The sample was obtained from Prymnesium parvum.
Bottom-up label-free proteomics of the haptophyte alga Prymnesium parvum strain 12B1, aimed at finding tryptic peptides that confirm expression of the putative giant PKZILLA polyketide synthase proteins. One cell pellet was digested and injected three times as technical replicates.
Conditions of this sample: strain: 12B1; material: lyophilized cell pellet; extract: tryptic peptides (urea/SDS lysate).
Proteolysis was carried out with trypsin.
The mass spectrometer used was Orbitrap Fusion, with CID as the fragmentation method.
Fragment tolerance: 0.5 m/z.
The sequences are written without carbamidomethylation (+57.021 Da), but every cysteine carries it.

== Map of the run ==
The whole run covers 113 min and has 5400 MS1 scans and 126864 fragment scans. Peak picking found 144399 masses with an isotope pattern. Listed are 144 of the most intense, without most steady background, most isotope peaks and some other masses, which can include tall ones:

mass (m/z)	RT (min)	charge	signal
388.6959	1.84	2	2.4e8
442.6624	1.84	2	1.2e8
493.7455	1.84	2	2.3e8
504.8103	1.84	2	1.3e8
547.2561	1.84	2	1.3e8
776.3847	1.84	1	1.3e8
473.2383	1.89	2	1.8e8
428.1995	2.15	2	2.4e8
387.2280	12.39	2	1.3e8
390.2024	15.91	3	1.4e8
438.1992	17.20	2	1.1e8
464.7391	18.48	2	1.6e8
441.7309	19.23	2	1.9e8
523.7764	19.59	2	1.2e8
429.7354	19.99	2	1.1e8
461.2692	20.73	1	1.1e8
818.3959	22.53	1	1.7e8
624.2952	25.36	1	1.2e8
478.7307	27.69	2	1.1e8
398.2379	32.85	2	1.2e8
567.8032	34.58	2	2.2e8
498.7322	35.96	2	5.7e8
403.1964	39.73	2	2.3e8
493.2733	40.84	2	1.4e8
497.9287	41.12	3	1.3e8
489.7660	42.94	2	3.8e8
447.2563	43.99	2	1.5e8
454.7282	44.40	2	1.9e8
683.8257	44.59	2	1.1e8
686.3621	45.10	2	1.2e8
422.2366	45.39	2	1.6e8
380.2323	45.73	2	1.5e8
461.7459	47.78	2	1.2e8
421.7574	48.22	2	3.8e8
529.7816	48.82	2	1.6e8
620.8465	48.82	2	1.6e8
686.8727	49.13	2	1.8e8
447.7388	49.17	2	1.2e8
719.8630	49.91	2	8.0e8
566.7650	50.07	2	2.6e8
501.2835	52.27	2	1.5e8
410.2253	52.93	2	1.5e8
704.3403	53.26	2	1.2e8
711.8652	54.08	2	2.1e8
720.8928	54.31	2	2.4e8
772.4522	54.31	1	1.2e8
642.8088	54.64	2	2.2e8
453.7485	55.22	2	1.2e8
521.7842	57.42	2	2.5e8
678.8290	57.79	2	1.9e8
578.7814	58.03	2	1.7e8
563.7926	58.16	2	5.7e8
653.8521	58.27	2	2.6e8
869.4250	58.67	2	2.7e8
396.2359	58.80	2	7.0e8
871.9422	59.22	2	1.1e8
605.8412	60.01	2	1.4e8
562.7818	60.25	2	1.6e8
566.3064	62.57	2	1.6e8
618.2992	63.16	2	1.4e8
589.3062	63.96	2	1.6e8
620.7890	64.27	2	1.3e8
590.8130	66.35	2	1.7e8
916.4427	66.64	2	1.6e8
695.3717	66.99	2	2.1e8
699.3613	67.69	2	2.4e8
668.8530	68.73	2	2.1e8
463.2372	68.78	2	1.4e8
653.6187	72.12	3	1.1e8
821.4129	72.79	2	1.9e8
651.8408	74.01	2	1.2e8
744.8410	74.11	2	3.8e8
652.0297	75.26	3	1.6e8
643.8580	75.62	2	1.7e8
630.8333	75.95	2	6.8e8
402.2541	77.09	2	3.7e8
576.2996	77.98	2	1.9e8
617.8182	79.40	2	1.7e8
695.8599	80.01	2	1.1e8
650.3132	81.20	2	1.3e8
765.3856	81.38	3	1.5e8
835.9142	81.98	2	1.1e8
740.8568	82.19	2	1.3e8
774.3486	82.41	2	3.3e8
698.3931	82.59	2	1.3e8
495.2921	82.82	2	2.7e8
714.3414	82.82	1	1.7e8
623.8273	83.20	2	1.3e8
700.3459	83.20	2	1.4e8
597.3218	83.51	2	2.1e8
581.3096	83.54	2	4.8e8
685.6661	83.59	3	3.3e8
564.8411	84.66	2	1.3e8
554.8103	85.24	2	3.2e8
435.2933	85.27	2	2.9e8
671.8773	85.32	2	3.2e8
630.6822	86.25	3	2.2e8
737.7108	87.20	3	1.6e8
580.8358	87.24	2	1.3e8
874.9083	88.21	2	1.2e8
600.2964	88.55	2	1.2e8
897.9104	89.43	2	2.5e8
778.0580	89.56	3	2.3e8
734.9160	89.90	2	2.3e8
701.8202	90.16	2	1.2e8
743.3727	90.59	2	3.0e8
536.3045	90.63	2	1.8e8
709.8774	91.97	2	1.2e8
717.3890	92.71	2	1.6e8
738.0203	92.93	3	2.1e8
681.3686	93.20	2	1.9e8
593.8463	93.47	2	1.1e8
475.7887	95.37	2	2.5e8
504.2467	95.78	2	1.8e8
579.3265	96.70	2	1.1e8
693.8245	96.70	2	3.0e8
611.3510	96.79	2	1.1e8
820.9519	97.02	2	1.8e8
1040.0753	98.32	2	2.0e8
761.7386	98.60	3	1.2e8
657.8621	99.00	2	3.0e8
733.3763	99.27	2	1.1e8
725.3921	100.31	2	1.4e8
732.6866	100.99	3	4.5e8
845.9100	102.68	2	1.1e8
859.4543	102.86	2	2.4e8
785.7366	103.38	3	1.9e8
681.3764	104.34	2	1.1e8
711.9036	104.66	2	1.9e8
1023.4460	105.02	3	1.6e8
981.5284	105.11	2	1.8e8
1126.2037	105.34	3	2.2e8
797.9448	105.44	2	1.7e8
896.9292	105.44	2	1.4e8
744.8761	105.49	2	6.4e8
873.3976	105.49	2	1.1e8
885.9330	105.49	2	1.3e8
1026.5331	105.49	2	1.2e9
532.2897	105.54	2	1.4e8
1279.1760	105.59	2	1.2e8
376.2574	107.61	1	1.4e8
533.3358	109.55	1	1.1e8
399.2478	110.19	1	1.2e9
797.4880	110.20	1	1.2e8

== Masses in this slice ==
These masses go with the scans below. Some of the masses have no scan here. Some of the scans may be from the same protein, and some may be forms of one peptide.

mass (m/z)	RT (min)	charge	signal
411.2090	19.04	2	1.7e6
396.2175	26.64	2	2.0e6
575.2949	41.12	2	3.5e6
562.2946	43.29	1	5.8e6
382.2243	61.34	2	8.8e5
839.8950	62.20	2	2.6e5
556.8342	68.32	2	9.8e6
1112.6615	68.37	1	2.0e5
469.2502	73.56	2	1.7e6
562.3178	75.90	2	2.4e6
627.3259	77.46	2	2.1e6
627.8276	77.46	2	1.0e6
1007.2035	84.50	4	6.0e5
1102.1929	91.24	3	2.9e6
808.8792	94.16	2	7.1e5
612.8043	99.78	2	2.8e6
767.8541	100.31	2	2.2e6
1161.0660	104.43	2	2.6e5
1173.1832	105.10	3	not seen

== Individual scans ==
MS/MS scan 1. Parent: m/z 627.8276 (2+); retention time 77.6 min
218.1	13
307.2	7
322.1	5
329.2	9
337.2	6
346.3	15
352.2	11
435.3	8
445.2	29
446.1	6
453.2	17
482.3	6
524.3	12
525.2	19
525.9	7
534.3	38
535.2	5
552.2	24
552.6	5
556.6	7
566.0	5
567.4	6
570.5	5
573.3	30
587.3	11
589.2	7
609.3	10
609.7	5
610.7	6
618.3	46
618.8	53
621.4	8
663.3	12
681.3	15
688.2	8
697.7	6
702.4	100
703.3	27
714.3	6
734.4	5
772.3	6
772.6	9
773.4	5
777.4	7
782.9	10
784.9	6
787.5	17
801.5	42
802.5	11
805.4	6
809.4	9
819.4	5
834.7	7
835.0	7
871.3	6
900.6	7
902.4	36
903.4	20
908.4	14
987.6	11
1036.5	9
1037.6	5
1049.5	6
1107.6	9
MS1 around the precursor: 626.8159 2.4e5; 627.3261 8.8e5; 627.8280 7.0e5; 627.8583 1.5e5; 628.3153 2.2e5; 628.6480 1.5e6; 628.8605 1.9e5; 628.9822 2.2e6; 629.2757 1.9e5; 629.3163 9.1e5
Hits:
1. FGFTVEQVQAK selected as M+1, firm, 99%
Protein: transketolase (AB1Y20_017013, A0AB34IB24)
Peak annotations:
m/z 218.1: y2
m/z 346.3: y3
m/z 445.2: y4
m/z 573.3: y5
m/z 702.4: y6
m/z 801.5: y7
m/z 902.4: y8
m/z 1049.5: y9
m/z 525.2: y9^2
m/z 352.2: b3
m/z 453.2: b4
m/z 552.2: b5
m/z 681.3: b6
m/z 809.4: b7
m/z 908.4: b8
m/z 1036.5: b9
m/z 1107.6: b10
m/z 329.2: y3-17
m/z 435.3: b4-18
m/z 534.3: b5-18
m/z 663.3: b6-18
m/z 524.3: a5
m/z 618.3: precursor-18^2
m/z 446.1: y4 isotope
m/z 535.2: b5-18 isotope
m/z 703.3: y6 isotope
m/z 802.5: y7 isotope
m/z 903.4: y8 isotope
m/z 1037.6: b9 isotope

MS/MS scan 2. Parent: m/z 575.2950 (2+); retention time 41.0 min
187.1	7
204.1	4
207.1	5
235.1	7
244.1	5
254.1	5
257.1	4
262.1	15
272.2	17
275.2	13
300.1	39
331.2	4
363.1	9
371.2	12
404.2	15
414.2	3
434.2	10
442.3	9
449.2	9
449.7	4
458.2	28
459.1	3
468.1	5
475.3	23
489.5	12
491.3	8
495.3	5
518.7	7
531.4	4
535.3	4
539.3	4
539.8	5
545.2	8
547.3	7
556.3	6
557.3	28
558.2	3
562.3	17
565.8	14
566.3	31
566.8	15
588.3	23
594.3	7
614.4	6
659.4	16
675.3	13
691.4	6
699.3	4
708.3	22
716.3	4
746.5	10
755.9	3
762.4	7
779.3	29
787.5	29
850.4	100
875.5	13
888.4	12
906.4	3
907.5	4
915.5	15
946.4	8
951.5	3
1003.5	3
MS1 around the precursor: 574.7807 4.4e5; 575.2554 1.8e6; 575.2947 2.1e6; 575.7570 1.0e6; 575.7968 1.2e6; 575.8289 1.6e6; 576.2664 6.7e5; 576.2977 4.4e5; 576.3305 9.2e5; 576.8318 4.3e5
Hits:
1. AYQQALAEAGK, firm, 99%
Protein: peptide-methionine (S)-S-oxide reductase (AB1Y20_016473, A0AB34IFX7)
Peak annotations:
m/z 204.1: y2
m/z 275.2: y3
m/z 404.2: y4
m/z 475.3: y5
m/z 588.3: y6
m/z 659.4: y7
m/z 787.5: y8
m/z 915.5: y9
m/z 539.8: y10^2
m/z 235.1: b2
m/z 363.1: b3
m/z 491.3: b4
m/z 562.3: b5
m/z 675.3: b6
m/z 746.5: b7
m/z 875.5: b8
m/z 946.4: b9
m/z 1003.5: b10
m/z 187.1: y2-17
m/z 257.1: y3-18
m/z 449.2: y9-18^2
m/z 545.2: b5-17
m/z 207.1: a2
m/z 458.2: y5-17 or y9^2
m/z 566.3: precursor-18^2

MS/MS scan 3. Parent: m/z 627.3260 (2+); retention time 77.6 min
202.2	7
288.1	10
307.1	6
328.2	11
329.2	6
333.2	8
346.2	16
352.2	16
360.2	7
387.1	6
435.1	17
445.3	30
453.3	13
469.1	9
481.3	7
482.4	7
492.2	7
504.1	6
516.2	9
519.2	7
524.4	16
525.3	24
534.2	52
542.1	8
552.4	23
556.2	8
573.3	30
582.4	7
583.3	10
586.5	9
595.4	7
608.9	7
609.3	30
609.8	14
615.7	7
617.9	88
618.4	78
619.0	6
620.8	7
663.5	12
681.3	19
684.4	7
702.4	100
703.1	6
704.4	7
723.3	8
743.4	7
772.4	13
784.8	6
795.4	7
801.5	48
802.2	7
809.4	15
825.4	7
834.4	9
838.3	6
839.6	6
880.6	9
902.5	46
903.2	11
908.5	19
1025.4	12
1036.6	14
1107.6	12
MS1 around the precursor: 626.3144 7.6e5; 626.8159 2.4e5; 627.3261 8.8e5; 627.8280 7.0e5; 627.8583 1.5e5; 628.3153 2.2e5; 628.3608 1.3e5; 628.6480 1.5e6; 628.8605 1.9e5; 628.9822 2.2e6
Hits:
1. FGFTVEQVQAK, firm, 99%
Protein: transketolase (AB1Y20_017013, A0AB34IB24)
Peak annotations:
m/z 346.2: y3
m/z 445.3: y4
m/z 573.3: y5
m/z 702.4: y6
m/z 801.5: y7
m/z 902.5: y8
m/z 525.3: y9^2
m/z 352.2: b3
m/z 453.3: b4
m/z 552.4: b5
m/z 681.3: b6
m/z 809.4: b7
m/z 908.5: b8
m/z 1036.6: b9
m/z 1107.6: b10
m/z 328.2: y3-18
m/z 684.4: y6-18
m/z 534.2: b5-18
m/z 617.9: precursor-18^2

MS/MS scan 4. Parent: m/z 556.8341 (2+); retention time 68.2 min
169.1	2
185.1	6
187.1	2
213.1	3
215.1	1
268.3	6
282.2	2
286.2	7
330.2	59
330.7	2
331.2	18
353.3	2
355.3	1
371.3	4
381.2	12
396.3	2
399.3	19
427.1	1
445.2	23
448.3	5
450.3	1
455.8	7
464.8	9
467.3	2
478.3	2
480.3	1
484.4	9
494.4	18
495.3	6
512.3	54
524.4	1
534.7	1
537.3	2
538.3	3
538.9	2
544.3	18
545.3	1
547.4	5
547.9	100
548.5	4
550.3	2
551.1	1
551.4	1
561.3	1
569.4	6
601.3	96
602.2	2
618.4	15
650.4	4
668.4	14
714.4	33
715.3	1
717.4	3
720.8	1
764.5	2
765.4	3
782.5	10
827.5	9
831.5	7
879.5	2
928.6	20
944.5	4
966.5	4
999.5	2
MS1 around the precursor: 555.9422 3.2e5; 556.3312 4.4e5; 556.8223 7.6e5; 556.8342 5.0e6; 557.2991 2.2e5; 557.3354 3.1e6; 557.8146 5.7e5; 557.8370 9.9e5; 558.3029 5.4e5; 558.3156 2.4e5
Hits:
1. IATLLGVNPSK, firm, 99%
Protein: Uncharacterized protein (AB1Y20_012483, A0AB34ILI4)
Peak annotations:
m/z 331.2: y3
m/z 445.2: y4
m/z 544.3: y5
m/z 601.3: y6
m/z 714.4: y7
m/z 827.5: y8
m/z 928.6: y9
m/z 464.8: y9^2
m/z 999.5: y10
m/z 185.1: b2
m/z 286.2: b3
m/z 399.3: b4
m/z 512.3: b5
m/z 569.4: b6
m/z 668.4: b7
m/z 782.5: b8
m/z 879.5: b9
m/z 966.5: b10
m/z 455.8: y9-18^2
m/z 268.3: b3-18
m/z 381.2: b4-18
m/z 494.4: b5-18
m/z 650.4: b7-18
m/z 765.4: b8-17
m/z 371.3: a4
m/z 484.4: a5
m/z 547.9: precursor-18^2
m/z 495.3: b5-18 isotope
m/z 545.3: y5 isotope
m/z 602.2: y6 isotope
m/z 715.3: y7 isotope

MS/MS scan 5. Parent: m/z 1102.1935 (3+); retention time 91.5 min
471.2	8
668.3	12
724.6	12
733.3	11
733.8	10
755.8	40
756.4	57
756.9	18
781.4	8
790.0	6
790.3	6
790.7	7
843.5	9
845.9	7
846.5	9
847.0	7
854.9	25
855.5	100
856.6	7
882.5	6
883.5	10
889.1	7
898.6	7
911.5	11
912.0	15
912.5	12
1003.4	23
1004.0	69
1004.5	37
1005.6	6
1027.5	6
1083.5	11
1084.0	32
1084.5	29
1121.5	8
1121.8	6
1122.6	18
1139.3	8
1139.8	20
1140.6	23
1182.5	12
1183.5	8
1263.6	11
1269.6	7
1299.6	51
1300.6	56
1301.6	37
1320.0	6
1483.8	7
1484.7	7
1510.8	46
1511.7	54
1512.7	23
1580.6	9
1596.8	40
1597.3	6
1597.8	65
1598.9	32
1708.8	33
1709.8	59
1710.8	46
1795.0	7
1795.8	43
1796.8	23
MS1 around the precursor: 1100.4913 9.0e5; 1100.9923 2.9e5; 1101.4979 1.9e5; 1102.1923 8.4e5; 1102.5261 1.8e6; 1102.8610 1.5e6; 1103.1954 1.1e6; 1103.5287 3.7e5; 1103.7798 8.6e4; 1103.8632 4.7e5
Hits:
1. ILQGAHDFGSICPSLPTPGSSSGQEIQETYK, good, 90%
Protein: Uncharacterized protein (AB1Y20_012483, A0AB34ILI4)
Peak annotations:
m/z 668.3: y5
m/z 781.4: y6
m/z 1182.5: y10
m/z 1269.6: y11
m/z 1510.8: y14
m/z 755.8: y14^2
m/z 1708.8: y16
m/z 854.9: y16^2
m/z 1004.0: y19^2
m/z 1083.5: y20^2
m/z 882.5: b8
m/z 1299.6: b12
m/z 1483.8: b14
m/z 1795.0: b17
m/z 845.9: y16-18^2
m/z 1122.6: b11-17
m/z 790.0: b15-18^2
m/z 889.1: b17-18^2
m/z 911.5: y17^2 or a9
m/z 1139.8: b11 or y21^2
m/z 1484.7: b14 isotope
m/z 1511.7: y14 isotope

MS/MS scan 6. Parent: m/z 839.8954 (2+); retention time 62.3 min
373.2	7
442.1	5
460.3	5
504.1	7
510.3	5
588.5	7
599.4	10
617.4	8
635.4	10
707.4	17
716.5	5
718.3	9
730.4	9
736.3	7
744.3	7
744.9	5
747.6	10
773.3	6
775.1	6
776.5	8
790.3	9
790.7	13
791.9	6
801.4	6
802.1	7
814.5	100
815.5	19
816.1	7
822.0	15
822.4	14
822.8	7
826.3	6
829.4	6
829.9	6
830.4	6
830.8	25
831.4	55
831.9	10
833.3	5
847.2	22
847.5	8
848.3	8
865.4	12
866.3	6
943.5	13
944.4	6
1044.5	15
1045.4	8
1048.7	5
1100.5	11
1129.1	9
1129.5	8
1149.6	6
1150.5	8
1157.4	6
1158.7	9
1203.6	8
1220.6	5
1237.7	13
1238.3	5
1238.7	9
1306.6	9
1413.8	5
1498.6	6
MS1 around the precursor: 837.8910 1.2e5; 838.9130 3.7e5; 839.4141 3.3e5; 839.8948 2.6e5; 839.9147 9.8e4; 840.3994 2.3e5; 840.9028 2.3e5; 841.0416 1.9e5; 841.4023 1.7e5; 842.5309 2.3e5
Hits:
1. GAYTELTEPEGASTPR, good, 90%
Protein: Sugar phosphate transporter domain-containing protein (AB1Y20_013886, A0AB34IHA3)
Peak annotations:
m/z 373.2: y3
m/z 460.3: y4
m/z 588.5: y6
m/z 814.5: y8
m/z 943.5: y9
m/z 1044.5: y10
m/z 635.4: b6
m/z 736.3: b7
m/z 865.4: b8
m/z 1306.6: b13
m/z 504.1: b5-18
m/z 617.4: b6-18
m/z 718.3: b7-18
m/z 847.5: b8-18
m/z 831.4: precursor-18^2
m/z 815.5: y8 isotope
m/z 866.3: b8 isotope
m/z 1045.4: y10 isotope

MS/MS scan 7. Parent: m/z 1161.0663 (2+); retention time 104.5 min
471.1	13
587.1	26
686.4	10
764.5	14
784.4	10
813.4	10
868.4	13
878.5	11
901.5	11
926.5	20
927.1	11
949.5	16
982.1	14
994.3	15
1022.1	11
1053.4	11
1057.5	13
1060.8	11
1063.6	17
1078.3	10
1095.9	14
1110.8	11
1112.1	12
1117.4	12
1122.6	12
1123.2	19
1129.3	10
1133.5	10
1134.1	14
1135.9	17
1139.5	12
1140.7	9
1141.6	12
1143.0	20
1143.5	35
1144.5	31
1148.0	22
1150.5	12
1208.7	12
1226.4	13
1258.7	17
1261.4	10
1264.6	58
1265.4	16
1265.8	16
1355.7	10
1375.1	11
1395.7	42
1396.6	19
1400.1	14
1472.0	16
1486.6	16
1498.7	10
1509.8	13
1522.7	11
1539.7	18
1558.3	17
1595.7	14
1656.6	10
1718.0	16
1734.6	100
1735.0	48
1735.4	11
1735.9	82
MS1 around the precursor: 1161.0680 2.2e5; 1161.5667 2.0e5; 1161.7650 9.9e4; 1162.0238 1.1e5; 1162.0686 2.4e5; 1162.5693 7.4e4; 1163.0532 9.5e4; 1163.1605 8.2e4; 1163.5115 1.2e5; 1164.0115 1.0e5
Hits:
1. LAECIPELMGGSADLTTSNLTK, good, 90%
Protein: transketolase (AB1Y20_017013, A0AB34IB24)
Peak annotations:
m/z 764.5: y7
m/z 1063.6: y10
m/z 1150.5: y11
m/z 1264.6: y13
m/z 1395.7: y14
m/z 1734.6: y17
m/z 587.1: b5
m/z 813.4: b7
m/z 926.5: b8
m/z 1057.5: b9
m/z 1258.7: b12
m/z 1133.5: y11-17
m/z 1539.7: b15-18
m/z 1396.6: y14 isotope

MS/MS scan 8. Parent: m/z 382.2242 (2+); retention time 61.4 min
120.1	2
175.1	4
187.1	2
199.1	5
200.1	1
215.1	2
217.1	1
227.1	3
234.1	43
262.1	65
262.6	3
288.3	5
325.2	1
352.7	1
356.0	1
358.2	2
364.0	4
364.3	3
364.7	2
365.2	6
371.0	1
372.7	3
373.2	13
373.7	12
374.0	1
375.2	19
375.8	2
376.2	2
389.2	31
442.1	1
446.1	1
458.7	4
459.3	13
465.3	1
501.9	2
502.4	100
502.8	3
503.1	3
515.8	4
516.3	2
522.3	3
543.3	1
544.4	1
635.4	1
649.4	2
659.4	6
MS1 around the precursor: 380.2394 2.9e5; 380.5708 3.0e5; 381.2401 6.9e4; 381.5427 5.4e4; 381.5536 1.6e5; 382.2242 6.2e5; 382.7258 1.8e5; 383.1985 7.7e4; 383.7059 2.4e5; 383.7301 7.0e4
Hits:
1. GALFLSR, fair, 70%
2. something else, speculative, 30%
Protein: Lipase maturation factor 2 (AB1Y20_014306, A0AB34IHA1), if the peptide is right
Peak annotations:
m/z 175.1: y1
m/z 262.1: y2
m/z 375.2: y3
m/z 522.3: y4
m/z 389.2: b4
m/z 502.4: b5
m/z 358.2: y3-17
m/z 373.2: precursor-18^2

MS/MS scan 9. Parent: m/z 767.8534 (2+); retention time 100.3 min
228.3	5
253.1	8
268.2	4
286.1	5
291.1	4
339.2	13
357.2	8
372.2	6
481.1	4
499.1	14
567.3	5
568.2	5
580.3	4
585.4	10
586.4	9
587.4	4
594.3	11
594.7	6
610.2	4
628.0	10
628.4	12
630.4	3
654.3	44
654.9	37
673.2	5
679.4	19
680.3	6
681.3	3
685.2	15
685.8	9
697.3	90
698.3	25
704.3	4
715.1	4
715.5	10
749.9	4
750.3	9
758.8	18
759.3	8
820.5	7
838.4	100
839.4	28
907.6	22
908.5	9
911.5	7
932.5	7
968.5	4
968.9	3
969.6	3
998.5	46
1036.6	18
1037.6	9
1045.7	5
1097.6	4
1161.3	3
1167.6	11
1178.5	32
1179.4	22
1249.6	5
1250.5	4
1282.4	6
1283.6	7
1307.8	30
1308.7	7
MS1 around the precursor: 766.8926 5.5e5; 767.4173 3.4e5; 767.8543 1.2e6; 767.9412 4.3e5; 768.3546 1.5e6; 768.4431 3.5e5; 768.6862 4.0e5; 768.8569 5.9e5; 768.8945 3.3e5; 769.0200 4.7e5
Hits:
1. VVSAPNEPIEMDSF, firm, 99%
Protein: peptide-methionine (S)-S-oxide reductase (AB1Y20_016473, A0AB34IFX7)
Peak annotations:
m/z 253.1: y2
m/z 499.1: y4
m/z 628.4: y5
m/z 838.4: y7
m/z 1178.5: y10
m/z 1249.6: y11
m/z 286.1: b3
m/z 357.2: b4
m/z 568.2: b6
m/z 697.3: b7
m/z 907.6: b9
m/z 1036.6: b10
m/z 1167.6: b11
m/z 1282.4: b12
m/z 481.1: y4-18
m/z 610.2: y5-18
m/z 820.5: y7-18
m/z 268.2: b3-18
m/z 339.2: b4-18
m/z 679.4: b7-18
m/z 758.8: precursor-18^2
m/z 698.3: b7 isotope
m/z 839.4: y7 isotope
m/z 908.5: b9 isotope
m/z 1037.6: b10 isotope
m/z 1179.4: y10 isotope
m/z 1250.5: y11 isotope

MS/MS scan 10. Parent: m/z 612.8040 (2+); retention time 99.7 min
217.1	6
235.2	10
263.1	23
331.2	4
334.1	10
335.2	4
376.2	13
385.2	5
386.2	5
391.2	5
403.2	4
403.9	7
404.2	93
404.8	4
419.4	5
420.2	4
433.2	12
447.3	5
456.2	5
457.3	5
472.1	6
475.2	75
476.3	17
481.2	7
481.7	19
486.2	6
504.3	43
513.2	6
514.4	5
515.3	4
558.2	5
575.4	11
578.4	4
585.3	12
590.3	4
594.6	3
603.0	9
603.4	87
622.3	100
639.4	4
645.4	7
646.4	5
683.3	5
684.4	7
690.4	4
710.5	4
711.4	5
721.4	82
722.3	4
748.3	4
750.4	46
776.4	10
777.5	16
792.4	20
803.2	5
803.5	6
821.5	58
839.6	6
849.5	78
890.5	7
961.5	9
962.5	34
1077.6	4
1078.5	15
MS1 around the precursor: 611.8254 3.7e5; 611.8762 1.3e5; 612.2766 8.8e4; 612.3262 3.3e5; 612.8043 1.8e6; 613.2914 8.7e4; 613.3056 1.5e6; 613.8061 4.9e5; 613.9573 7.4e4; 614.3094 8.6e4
Hits:
1. FDIGAVFAPCK, firm, 99%
Protein: Uncharacterized protein (AB1Y20_012483, A0AB34ILI4)
Peak annotations:
m/z 404.2: y3
m/z 475.2: y4
m/z 622.3: y5
m/z 721.4: y6
m/z 792.4: y7
m/z 849.5: y8
m/z 962.5: y9
m/z 481.7: y9^2
m/z 1077.6: y10
m/z 263.1: b2
m/z 376.2: b3
m/z 433.2: b4
m/z 504.3: b5
m/z 750.4: b7
m/z 821.5: b8
m/z 1078.5: b10
m/z 386.2: y3-18
m/z 486.2: b5-18
m/z 585.3: b6-18
m/z 803.5: b8-18
m/z 235.2: a2
m/z 575.4: a6
m/z 890.5: a9
m/z 476.3: y4 isotope
m/z 722.3: y6 isotope

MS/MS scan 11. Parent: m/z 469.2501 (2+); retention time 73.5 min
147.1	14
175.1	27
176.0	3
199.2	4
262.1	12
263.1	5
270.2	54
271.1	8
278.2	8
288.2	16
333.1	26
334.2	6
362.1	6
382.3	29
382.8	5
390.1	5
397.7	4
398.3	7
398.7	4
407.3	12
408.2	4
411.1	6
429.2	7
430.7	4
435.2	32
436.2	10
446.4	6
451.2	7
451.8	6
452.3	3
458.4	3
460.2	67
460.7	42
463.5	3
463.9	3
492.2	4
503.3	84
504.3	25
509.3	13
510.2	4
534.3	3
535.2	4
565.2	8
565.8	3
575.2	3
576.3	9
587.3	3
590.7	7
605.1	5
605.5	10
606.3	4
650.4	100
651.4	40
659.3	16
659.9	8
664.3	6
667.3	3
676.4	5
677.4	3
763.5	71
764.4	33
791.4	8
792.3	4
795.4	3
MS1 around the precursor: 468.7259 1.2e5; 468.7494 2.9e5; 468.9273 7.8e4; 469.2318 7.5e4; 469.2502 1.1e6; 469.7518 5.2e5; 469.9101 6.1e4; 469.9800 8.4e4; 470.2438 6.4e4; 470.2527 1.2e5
Hits:
1. SSLFGIADK, firm, 99%
Protein: transketolase (AB1Y20_017013, A0AB34IB24)
Peak annotations:
m/z 147.1: y1
m/z 262.1: y2
m/z 333.1: y3
m/z 503.3: y5
m/z 650.4: y6
m/z 763.5: y7
m/z 382.3: y7^2
m/z 175.1: b2
m/z 288.2: b3
m/z 435.2: b4
m/z 492.2: b5
m/z 605.5: b6
m/z 676.4: b7
m/z 791.4: b8
m/z 270.2: b3-18
m/z 587.3: b6-18
m/z 407.3: a4
m/z 460.2: precursor-18^2
m/z 436.2: b4 isotope
m/z 504.3: y5 isotope
m/z 606.3: b6 isotope
m/z 651.4: y6 isotope
m/z 764.4: y7 isotope
m/z 792.3: b8 isotope

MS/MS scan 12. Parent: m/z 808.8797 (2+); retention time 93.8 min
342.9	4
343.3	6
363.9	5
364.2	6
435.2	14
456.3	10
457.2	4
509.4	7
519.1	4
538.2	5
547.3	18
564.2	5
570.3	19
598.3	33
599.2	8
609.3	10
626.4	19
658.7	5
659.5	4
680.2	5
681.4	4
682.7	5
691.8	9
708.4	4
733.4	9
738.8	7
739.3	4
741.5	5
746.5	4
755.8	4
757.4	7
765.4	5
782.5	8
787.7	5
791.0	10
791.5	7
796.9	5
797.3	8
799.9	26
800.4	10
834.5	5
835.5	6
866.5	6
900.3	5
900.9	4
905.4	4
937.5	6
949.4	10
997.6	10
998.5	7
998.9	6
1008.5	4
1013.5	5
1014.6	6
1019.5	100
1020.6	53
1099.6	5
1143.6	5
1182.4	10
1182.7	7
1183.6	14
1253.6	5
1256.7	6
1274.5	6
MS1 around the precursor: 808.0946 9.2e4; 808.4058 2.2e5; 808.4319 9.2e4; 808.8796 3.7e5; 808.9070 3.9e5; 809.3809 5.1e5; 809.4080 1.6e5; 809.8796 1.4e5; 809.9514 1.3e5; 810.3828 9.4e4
Hits:
1. YAEAYPELAAEFSR, firm, 99%
Protein: transketolase (AB1Y20_017013, A0AB34IB24)
Peak annotations:
m/z 538.2: y4
m/z 609.3: y5
m/z 680.2: y6
m/z 1019.5: y9
m/z 1182.7: y10
m/z 1253.6: y11
m/z 691.8: y12^2
m/z 364.2: b3
m/z 435.2: b4
m/z 598.3: b5
m/z 937.5: b8
m/z 1008.5: b9
m/z 905.4: y8-17
m/z 570.3: a5
m/z 799.9: precursor-18^2
m/z 599.2: b5 isotope
m/z 1020.6: y9 isotope

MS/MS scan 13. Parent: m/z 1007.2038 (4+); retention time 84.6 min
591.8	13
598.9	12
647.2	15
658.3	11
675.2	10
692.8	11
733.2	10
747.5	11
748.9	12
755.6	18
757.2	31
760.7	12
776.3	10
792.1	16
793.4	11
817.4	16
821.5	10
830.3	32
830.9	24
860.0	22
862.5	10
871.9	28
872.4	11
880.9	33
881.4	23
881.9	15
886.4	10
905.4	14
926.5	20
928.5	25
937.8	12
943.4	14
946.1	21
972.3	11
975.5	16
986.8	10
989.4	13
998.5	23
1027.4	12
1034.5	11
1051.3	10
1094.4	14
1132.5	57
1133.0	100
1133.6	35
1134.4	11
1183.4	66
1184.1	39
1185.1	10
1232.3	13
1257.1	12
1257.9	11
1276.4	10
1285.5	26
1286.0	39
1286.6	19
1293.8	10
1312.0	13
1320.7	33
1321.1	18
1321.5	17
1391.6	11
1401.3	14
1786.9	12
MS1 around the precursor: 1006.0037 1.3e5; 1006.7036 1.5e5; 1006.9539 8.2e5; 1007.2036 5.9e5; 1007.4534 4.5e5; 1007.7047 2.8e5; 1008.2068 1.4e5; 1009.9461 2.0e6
Hits:
1. LPGGGIHTTAVGYCAGFTPNPTYEECCSGLTGHTEGVR selected as M+2, fair, 65%
2. LPGGGIHTTAVGYCAGFTPN[+0.9840]PTYEECCSGLTGHTEGVR selected as M+1, speculative, 25%
Deamidation and a 13C precursor both add about 1 Da.
Protein: peptide-methionine (S)-S-oxide reductase (AB1Y20_016473, A0AB34IFX7)
Peak annotations (top candidate):
m/z 1133.0: y20^2
m/z 1183.4: y21^2
m/z 1285.5: y23^2
m/z 1320.7: y24^2
m/z 733.2: b8
m/z 905.4: b10
m/z 692.8: b14^2
m/z 757.2: b16^2
m/z 830.3: b17^2
m/z 986.8: b20^2
m/z 755.6: y7 or y20^3
m/z 880.9: y24^3 or b18^2

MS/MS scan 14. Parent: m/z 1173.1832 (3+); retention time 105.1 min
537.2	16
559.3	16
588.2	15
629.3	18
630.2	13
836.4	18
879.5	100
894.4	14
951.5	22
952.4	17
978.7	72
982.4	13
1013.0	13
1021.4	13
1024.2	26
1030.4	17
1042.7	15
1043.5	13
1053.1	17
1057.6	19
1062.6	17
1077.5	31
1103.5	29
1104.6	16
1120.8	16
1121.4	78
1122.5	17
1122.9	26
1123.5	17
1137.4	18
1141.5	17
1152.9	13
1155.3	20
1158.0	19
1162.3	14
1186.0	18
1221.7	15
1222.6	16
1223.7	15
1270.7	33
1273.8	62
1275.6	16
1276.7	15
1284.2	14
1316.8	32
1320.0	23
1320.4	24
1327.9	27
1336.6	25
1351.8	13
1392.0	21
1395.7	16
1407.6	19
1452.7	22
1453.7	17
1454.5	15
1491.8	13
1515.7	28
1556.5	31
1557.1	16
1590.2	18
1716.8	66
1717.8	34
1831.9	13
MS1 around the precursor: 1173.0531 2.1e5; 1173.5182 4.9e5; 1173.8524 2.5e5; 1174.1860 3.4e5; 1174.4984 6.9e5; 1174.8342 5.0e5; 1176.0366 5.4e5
Hits:
1. CSCEPTESGIGGTASCSMENEPVVVGSFTVLQK, good, 90%
Protein: Uncharacterized protein (AB1Y20_012483, A0AB34ILI4)
Peak annotations:
m/z 879.5: y8
m/z 978.7: y9
m/z 1077.5: y10
m/z 1273.8: y12
m/z 1284.2: y25^2
m/z 1327.9: y26^2
m/z 537.2: b4
m/z 951.5: b8
m/z 1121.4: b10
m/z 1336.6: b13
m/z 1407.6: b14
m/z 1122.9: b21^2
m/z 1270.7: b24^2
m/z 1320.4: b25^2
m/z 1103.5: b10-18
m/z 1392.0: b27^2 or y27^2
m/z 952.4: b8 isotope
m/z 1104.6: b10-18 isotope
m/z 1122.5: b10 isotope

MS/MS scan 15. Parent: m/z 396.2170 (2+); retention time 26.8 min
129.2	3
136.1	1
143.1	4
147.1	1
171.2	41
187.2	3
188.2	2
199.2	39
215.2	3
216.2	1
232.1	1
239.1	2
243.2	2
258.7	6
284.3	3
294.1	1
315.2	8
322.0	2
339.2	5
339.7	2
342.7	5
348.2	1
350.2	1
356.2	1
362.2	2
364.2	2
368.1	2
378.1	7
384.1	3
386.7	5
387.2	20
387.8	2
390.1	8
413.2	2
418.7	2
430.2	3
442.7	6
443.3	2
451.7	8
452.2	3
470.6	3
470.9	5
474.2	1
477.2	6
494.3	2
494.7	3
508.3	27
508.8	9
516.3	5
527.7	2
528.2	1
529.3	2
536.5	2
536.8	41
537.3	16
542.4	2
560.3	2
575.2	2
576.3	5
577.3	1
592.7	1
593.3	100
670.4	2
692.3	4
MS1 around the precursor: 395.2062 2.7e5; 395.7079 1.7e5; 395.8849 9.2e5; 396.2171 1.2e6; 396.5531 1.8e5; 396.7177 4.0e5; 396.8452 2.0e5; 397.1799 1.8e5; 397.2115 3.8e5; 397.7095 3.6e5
Hits:
1. VVYDPAK, fair, 80%
2. something else, speculative, 20%
Protein: peptide-methionine (S)-S-oxide reductase (AB1Y20_016473, A0AB34IFX7), if the peptide is right
Peak annotations:
m/z 315.2: y3
m/z 430.2: y4
m/z 593.3: y5
m/z 692.3: y6
m/z 199.2: b2
m/z 362.2: b3
m/z 477.2: b4
m/z 576.3: y5-17
m/z 171.2: a2
m/z 387.2: precursor-18^2
m/z 577.3: y5-17 isotope

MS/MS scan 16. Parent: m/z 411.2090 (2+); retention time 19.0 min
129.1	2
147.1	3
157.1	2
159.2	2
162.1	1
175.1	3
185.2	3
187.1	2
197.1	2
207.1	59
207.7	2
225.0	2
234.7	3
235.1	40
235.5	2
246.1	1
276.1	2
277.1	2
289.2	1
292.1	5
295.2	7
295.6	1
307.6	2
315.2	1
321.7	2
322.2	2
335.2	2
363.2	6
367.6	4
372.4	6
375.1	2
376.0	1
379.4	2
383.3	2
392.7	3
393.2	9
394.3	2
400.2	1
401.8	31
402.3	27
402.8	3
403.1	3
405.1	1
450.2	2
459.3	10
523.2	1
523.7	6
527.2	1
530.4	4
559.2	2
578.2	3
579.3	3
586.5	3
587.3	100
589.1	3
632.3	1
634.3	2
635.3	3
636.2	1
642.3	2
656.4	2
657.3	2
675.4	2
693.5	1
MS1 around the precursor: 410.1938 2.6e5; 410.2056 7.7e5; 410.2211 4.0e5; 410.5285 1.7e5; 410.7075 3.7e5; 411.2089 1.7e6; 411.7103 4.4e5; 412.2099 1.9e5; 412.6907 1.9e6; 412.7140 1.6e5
Hits:
1. SFGASGPAK, firm, 99%
Protein: transketolase (AB1Y20_017013, A0AB34IB24)
Peak annotations:
m/z 147.1: y1
m/z 459.3: y5
m/z 530.4: y6
m/z 587.3: y7
m/z 235.1: b2
m/z 292.1: b3
m/z 363.2: b4
m/z 450.2: b5
m/z 129.1: y1-18
m/z 207.1: a2
m/z 401.8: precursor-18^2

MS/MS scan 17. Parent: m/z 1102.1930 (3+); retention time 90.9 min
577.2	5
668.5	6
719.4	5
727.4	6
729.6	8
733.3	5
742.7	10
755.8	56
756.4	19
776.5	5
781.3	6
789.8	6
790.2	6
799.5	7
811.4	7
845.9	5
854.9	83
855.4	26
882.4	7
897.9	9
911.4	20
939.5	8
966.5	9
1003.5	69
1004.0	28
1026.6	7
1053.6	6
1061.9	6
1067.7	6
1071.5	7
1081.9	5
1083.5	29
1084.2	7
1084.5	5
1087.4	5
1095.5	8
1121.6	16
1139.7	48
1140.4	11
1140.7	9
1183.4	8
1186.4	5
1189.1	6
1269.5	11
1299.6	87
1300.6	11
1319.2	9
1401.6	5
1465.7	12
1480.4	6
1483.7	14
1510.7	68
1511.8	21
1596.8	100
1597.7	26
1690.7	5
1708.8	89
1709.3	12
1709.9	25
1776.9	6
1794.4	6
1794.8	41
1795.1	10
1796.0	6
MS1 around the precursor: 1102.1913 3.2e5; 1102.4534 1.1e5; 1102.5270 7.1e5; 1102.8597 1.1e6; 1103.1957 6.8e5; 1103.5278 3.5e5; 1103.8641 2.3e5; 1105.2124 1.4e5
Same precursor as scan 5. The peaks in common include scan 5's y5, y6, y11, y14, y14^2, y16, y16^2 and y20^2.
Hits:
1. ILQGAHDFGSICPSLPTPGSSSGQEIQETYK, good, 90%
Protein: Uncharacterized protein (AB1Y20_012483, A0AB34ILI4)
Peak annotations:
m/z 668.5: y5
m/z 781.3: y6
m/z 1095.5: y9
m/z 1269.5: y11
m/z 1510.7: y14
m/z 755.8: y14^2
m/z 1708.8: y16
m/z 854.9: y16^2
m/z 911.4: y17^2
m/z 1003.5: y19^2
m/z 1083.5: y20^2
m/z 1140.4: y21^2
m/z 1183.4: y22^2
m/z 882.4: b8
m/z 939.5: b9
m/z 1026.6: b10
m/z 1299.6: b12
m/z 1483.7: b14
m/z 742.7: b14^2
m/z 1794.8: b17
m/z 897.9: b17^2
m/z 1319.2: b26^2
m/z 845.9: y16-18^2
m/z 1121.6: b11-18
m/z 1465.7: b14-18
m/z 1776.9: b17-18
m/z 1189.1: b24-18^2
m/z 1300.6: b12 isotope
m/z 1511.8: y14 isotope

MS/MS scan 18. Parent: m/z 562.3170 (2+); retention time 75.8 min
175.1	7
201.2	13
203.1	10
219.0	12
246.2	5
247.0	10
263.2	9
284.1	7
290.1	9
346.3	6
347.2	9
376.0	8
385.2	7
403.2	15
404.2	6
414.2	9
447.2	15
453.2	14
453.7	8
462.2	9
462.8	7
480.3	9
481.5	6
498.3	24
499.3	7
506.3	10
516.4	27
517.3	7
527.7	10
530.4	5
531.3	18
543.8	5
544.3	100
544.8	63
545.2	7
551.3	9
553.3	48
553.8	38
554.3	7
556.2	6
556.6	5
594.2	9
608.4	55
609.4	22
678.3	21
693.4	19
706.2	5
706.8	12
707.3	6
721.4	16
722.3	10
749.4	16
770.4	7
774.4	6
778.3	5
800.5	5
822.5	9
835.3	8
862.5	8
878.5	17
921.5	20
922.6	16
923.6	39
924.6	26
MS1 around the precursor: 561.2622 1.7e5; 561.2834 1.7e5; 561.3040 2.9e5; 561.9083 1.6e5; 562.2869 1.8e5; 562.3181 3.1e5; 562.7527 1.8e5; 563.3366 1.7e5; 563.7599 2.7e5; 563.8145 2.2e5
Hits:
1. VTTTIGFGSLK, firm, 99%
Protein: transketolase (AB1Y20_017013, A0AB34IB24)
Peak annotations:
m/z 347.2: y3
m/z 551.3: y5
m/z 608.4: y6
m/z 721.4: y7
m/z 822.5: y8
m/z 923.6: y9
m/z 201.2: b2
m/z 403.2: b4
m/z 516.4: b5
m/z 284.1: b3-18
m/z 385.2: b4-18
m/z 498.3: b5-18
m/z 749.4: a8
m/z 553.3: precursor-18^2
m/z 499.3: b5-18 isotope
m/z 517.3: b5 isotope
m/z 609.4: y6 isotope
m/z 924.6: y9 isotope

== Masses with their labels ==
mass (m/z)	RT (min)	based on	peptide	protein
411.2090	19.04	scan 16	SFGASGPAK	transketolase (A0AB34IB24)
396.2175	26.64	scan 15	VVYDPAK (uncertain)	peptide-methionine (S)-S-oxide reductase (A0AB34IFX7), if the peptide is right
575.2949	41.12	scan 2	AYQQALAEAGK	peptide-methionine (S)-S-oxide reductase (A0AB34IFX7)
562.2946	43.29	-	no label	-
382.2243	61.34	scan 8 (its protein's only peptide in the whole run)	GALFLSR (uncertain)	Lipase maturation factor 2 (A0AB34IHA1), if the peptide is right (rests on one peptide)
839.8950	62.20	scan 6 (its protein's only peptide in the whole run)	GAYTELTEPEGASTPR	Sugar phosphate transporter domain-containing protein (A0AB34IHA3) (rests on one peptide)
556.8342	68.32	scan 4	IATLLGVNPSK	Uncharacterized protein (A0AB34ILI4)
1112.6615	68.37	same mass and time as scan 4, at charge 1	IATLLGVNPSK	Uncharacterized protein (A0AB34ILI4)
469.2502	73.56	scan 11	SSLFGIADK	transketolase (A0AB34IB24)
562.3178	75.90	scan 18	VTTTIGFGSLK	transketolase (A0AB34IB24)
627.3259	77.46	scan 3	FGFTVEQVQAK	transketolase (A0AB34IB24)
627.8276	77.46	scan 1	FGFTVEQVQAK selected as M+1	transketolase (A0AB34IB24)
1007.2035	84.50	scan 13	LPGGGIHTTAVGYCAGFTPNPTYEECCSGLTGHTEGVR selected as M+2 (uncertain)	peptide-methionine (S)-S-oxide reductase (A0AB34IFX7)
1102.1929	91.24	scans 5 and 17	ILQGAHDFGSICPSLPTPGSSSGQEIQETYK	Uncharacterized protein (A0AB34ILI4)
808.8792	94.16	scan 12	YAEAYPELAAEFSR	transketolase (A0AB34IB24)
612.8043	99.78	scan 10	FDIGAVFAPCK	Uncharacterized protein (A0AB34ILI4)
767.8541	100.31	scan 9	VVSAPNEPIEMDSF	peptide-methionine (S)-S-oxide reductase (A0AB34IFX7)
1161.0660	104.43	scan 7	LAECIPELMGGSADLTTSNLTK	transketolase (A0AB34IB24)
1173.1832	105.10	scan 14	CSCEPTESGIGGTASCSMENEPVVVGSFTVLQK	Uncharacterized protein (A0AB34ILI4)

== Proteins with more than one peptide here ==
- Scans 1, 3, 7, 11, 12, 16 and 18: 6 peptides of transketolase (AB1Y20_017013, A0AB34IB24). These scans cover residues 32-40, 300-310, 372-385, 422-443, 680-688 and 694-704 of its 728 residues.
- Scans 2, 9 and 13: 3 peptides of peptide-methionine (S)-S-oxide reductase (AB1Y20_016473, A0AB34IFX7). These scans cover residues 111-148, 206-216 and 300-313 of its 313 residues. Scan 15 may belong here too.
- Scans 4, 5, 10, 14 and 17: 4 peptides of Uncharacterized protein (AB1Y20_012483, A0AB34ILI4). These scans cover residues 38-70, 73-83, 247-277 and 303-313 of its 437 residues.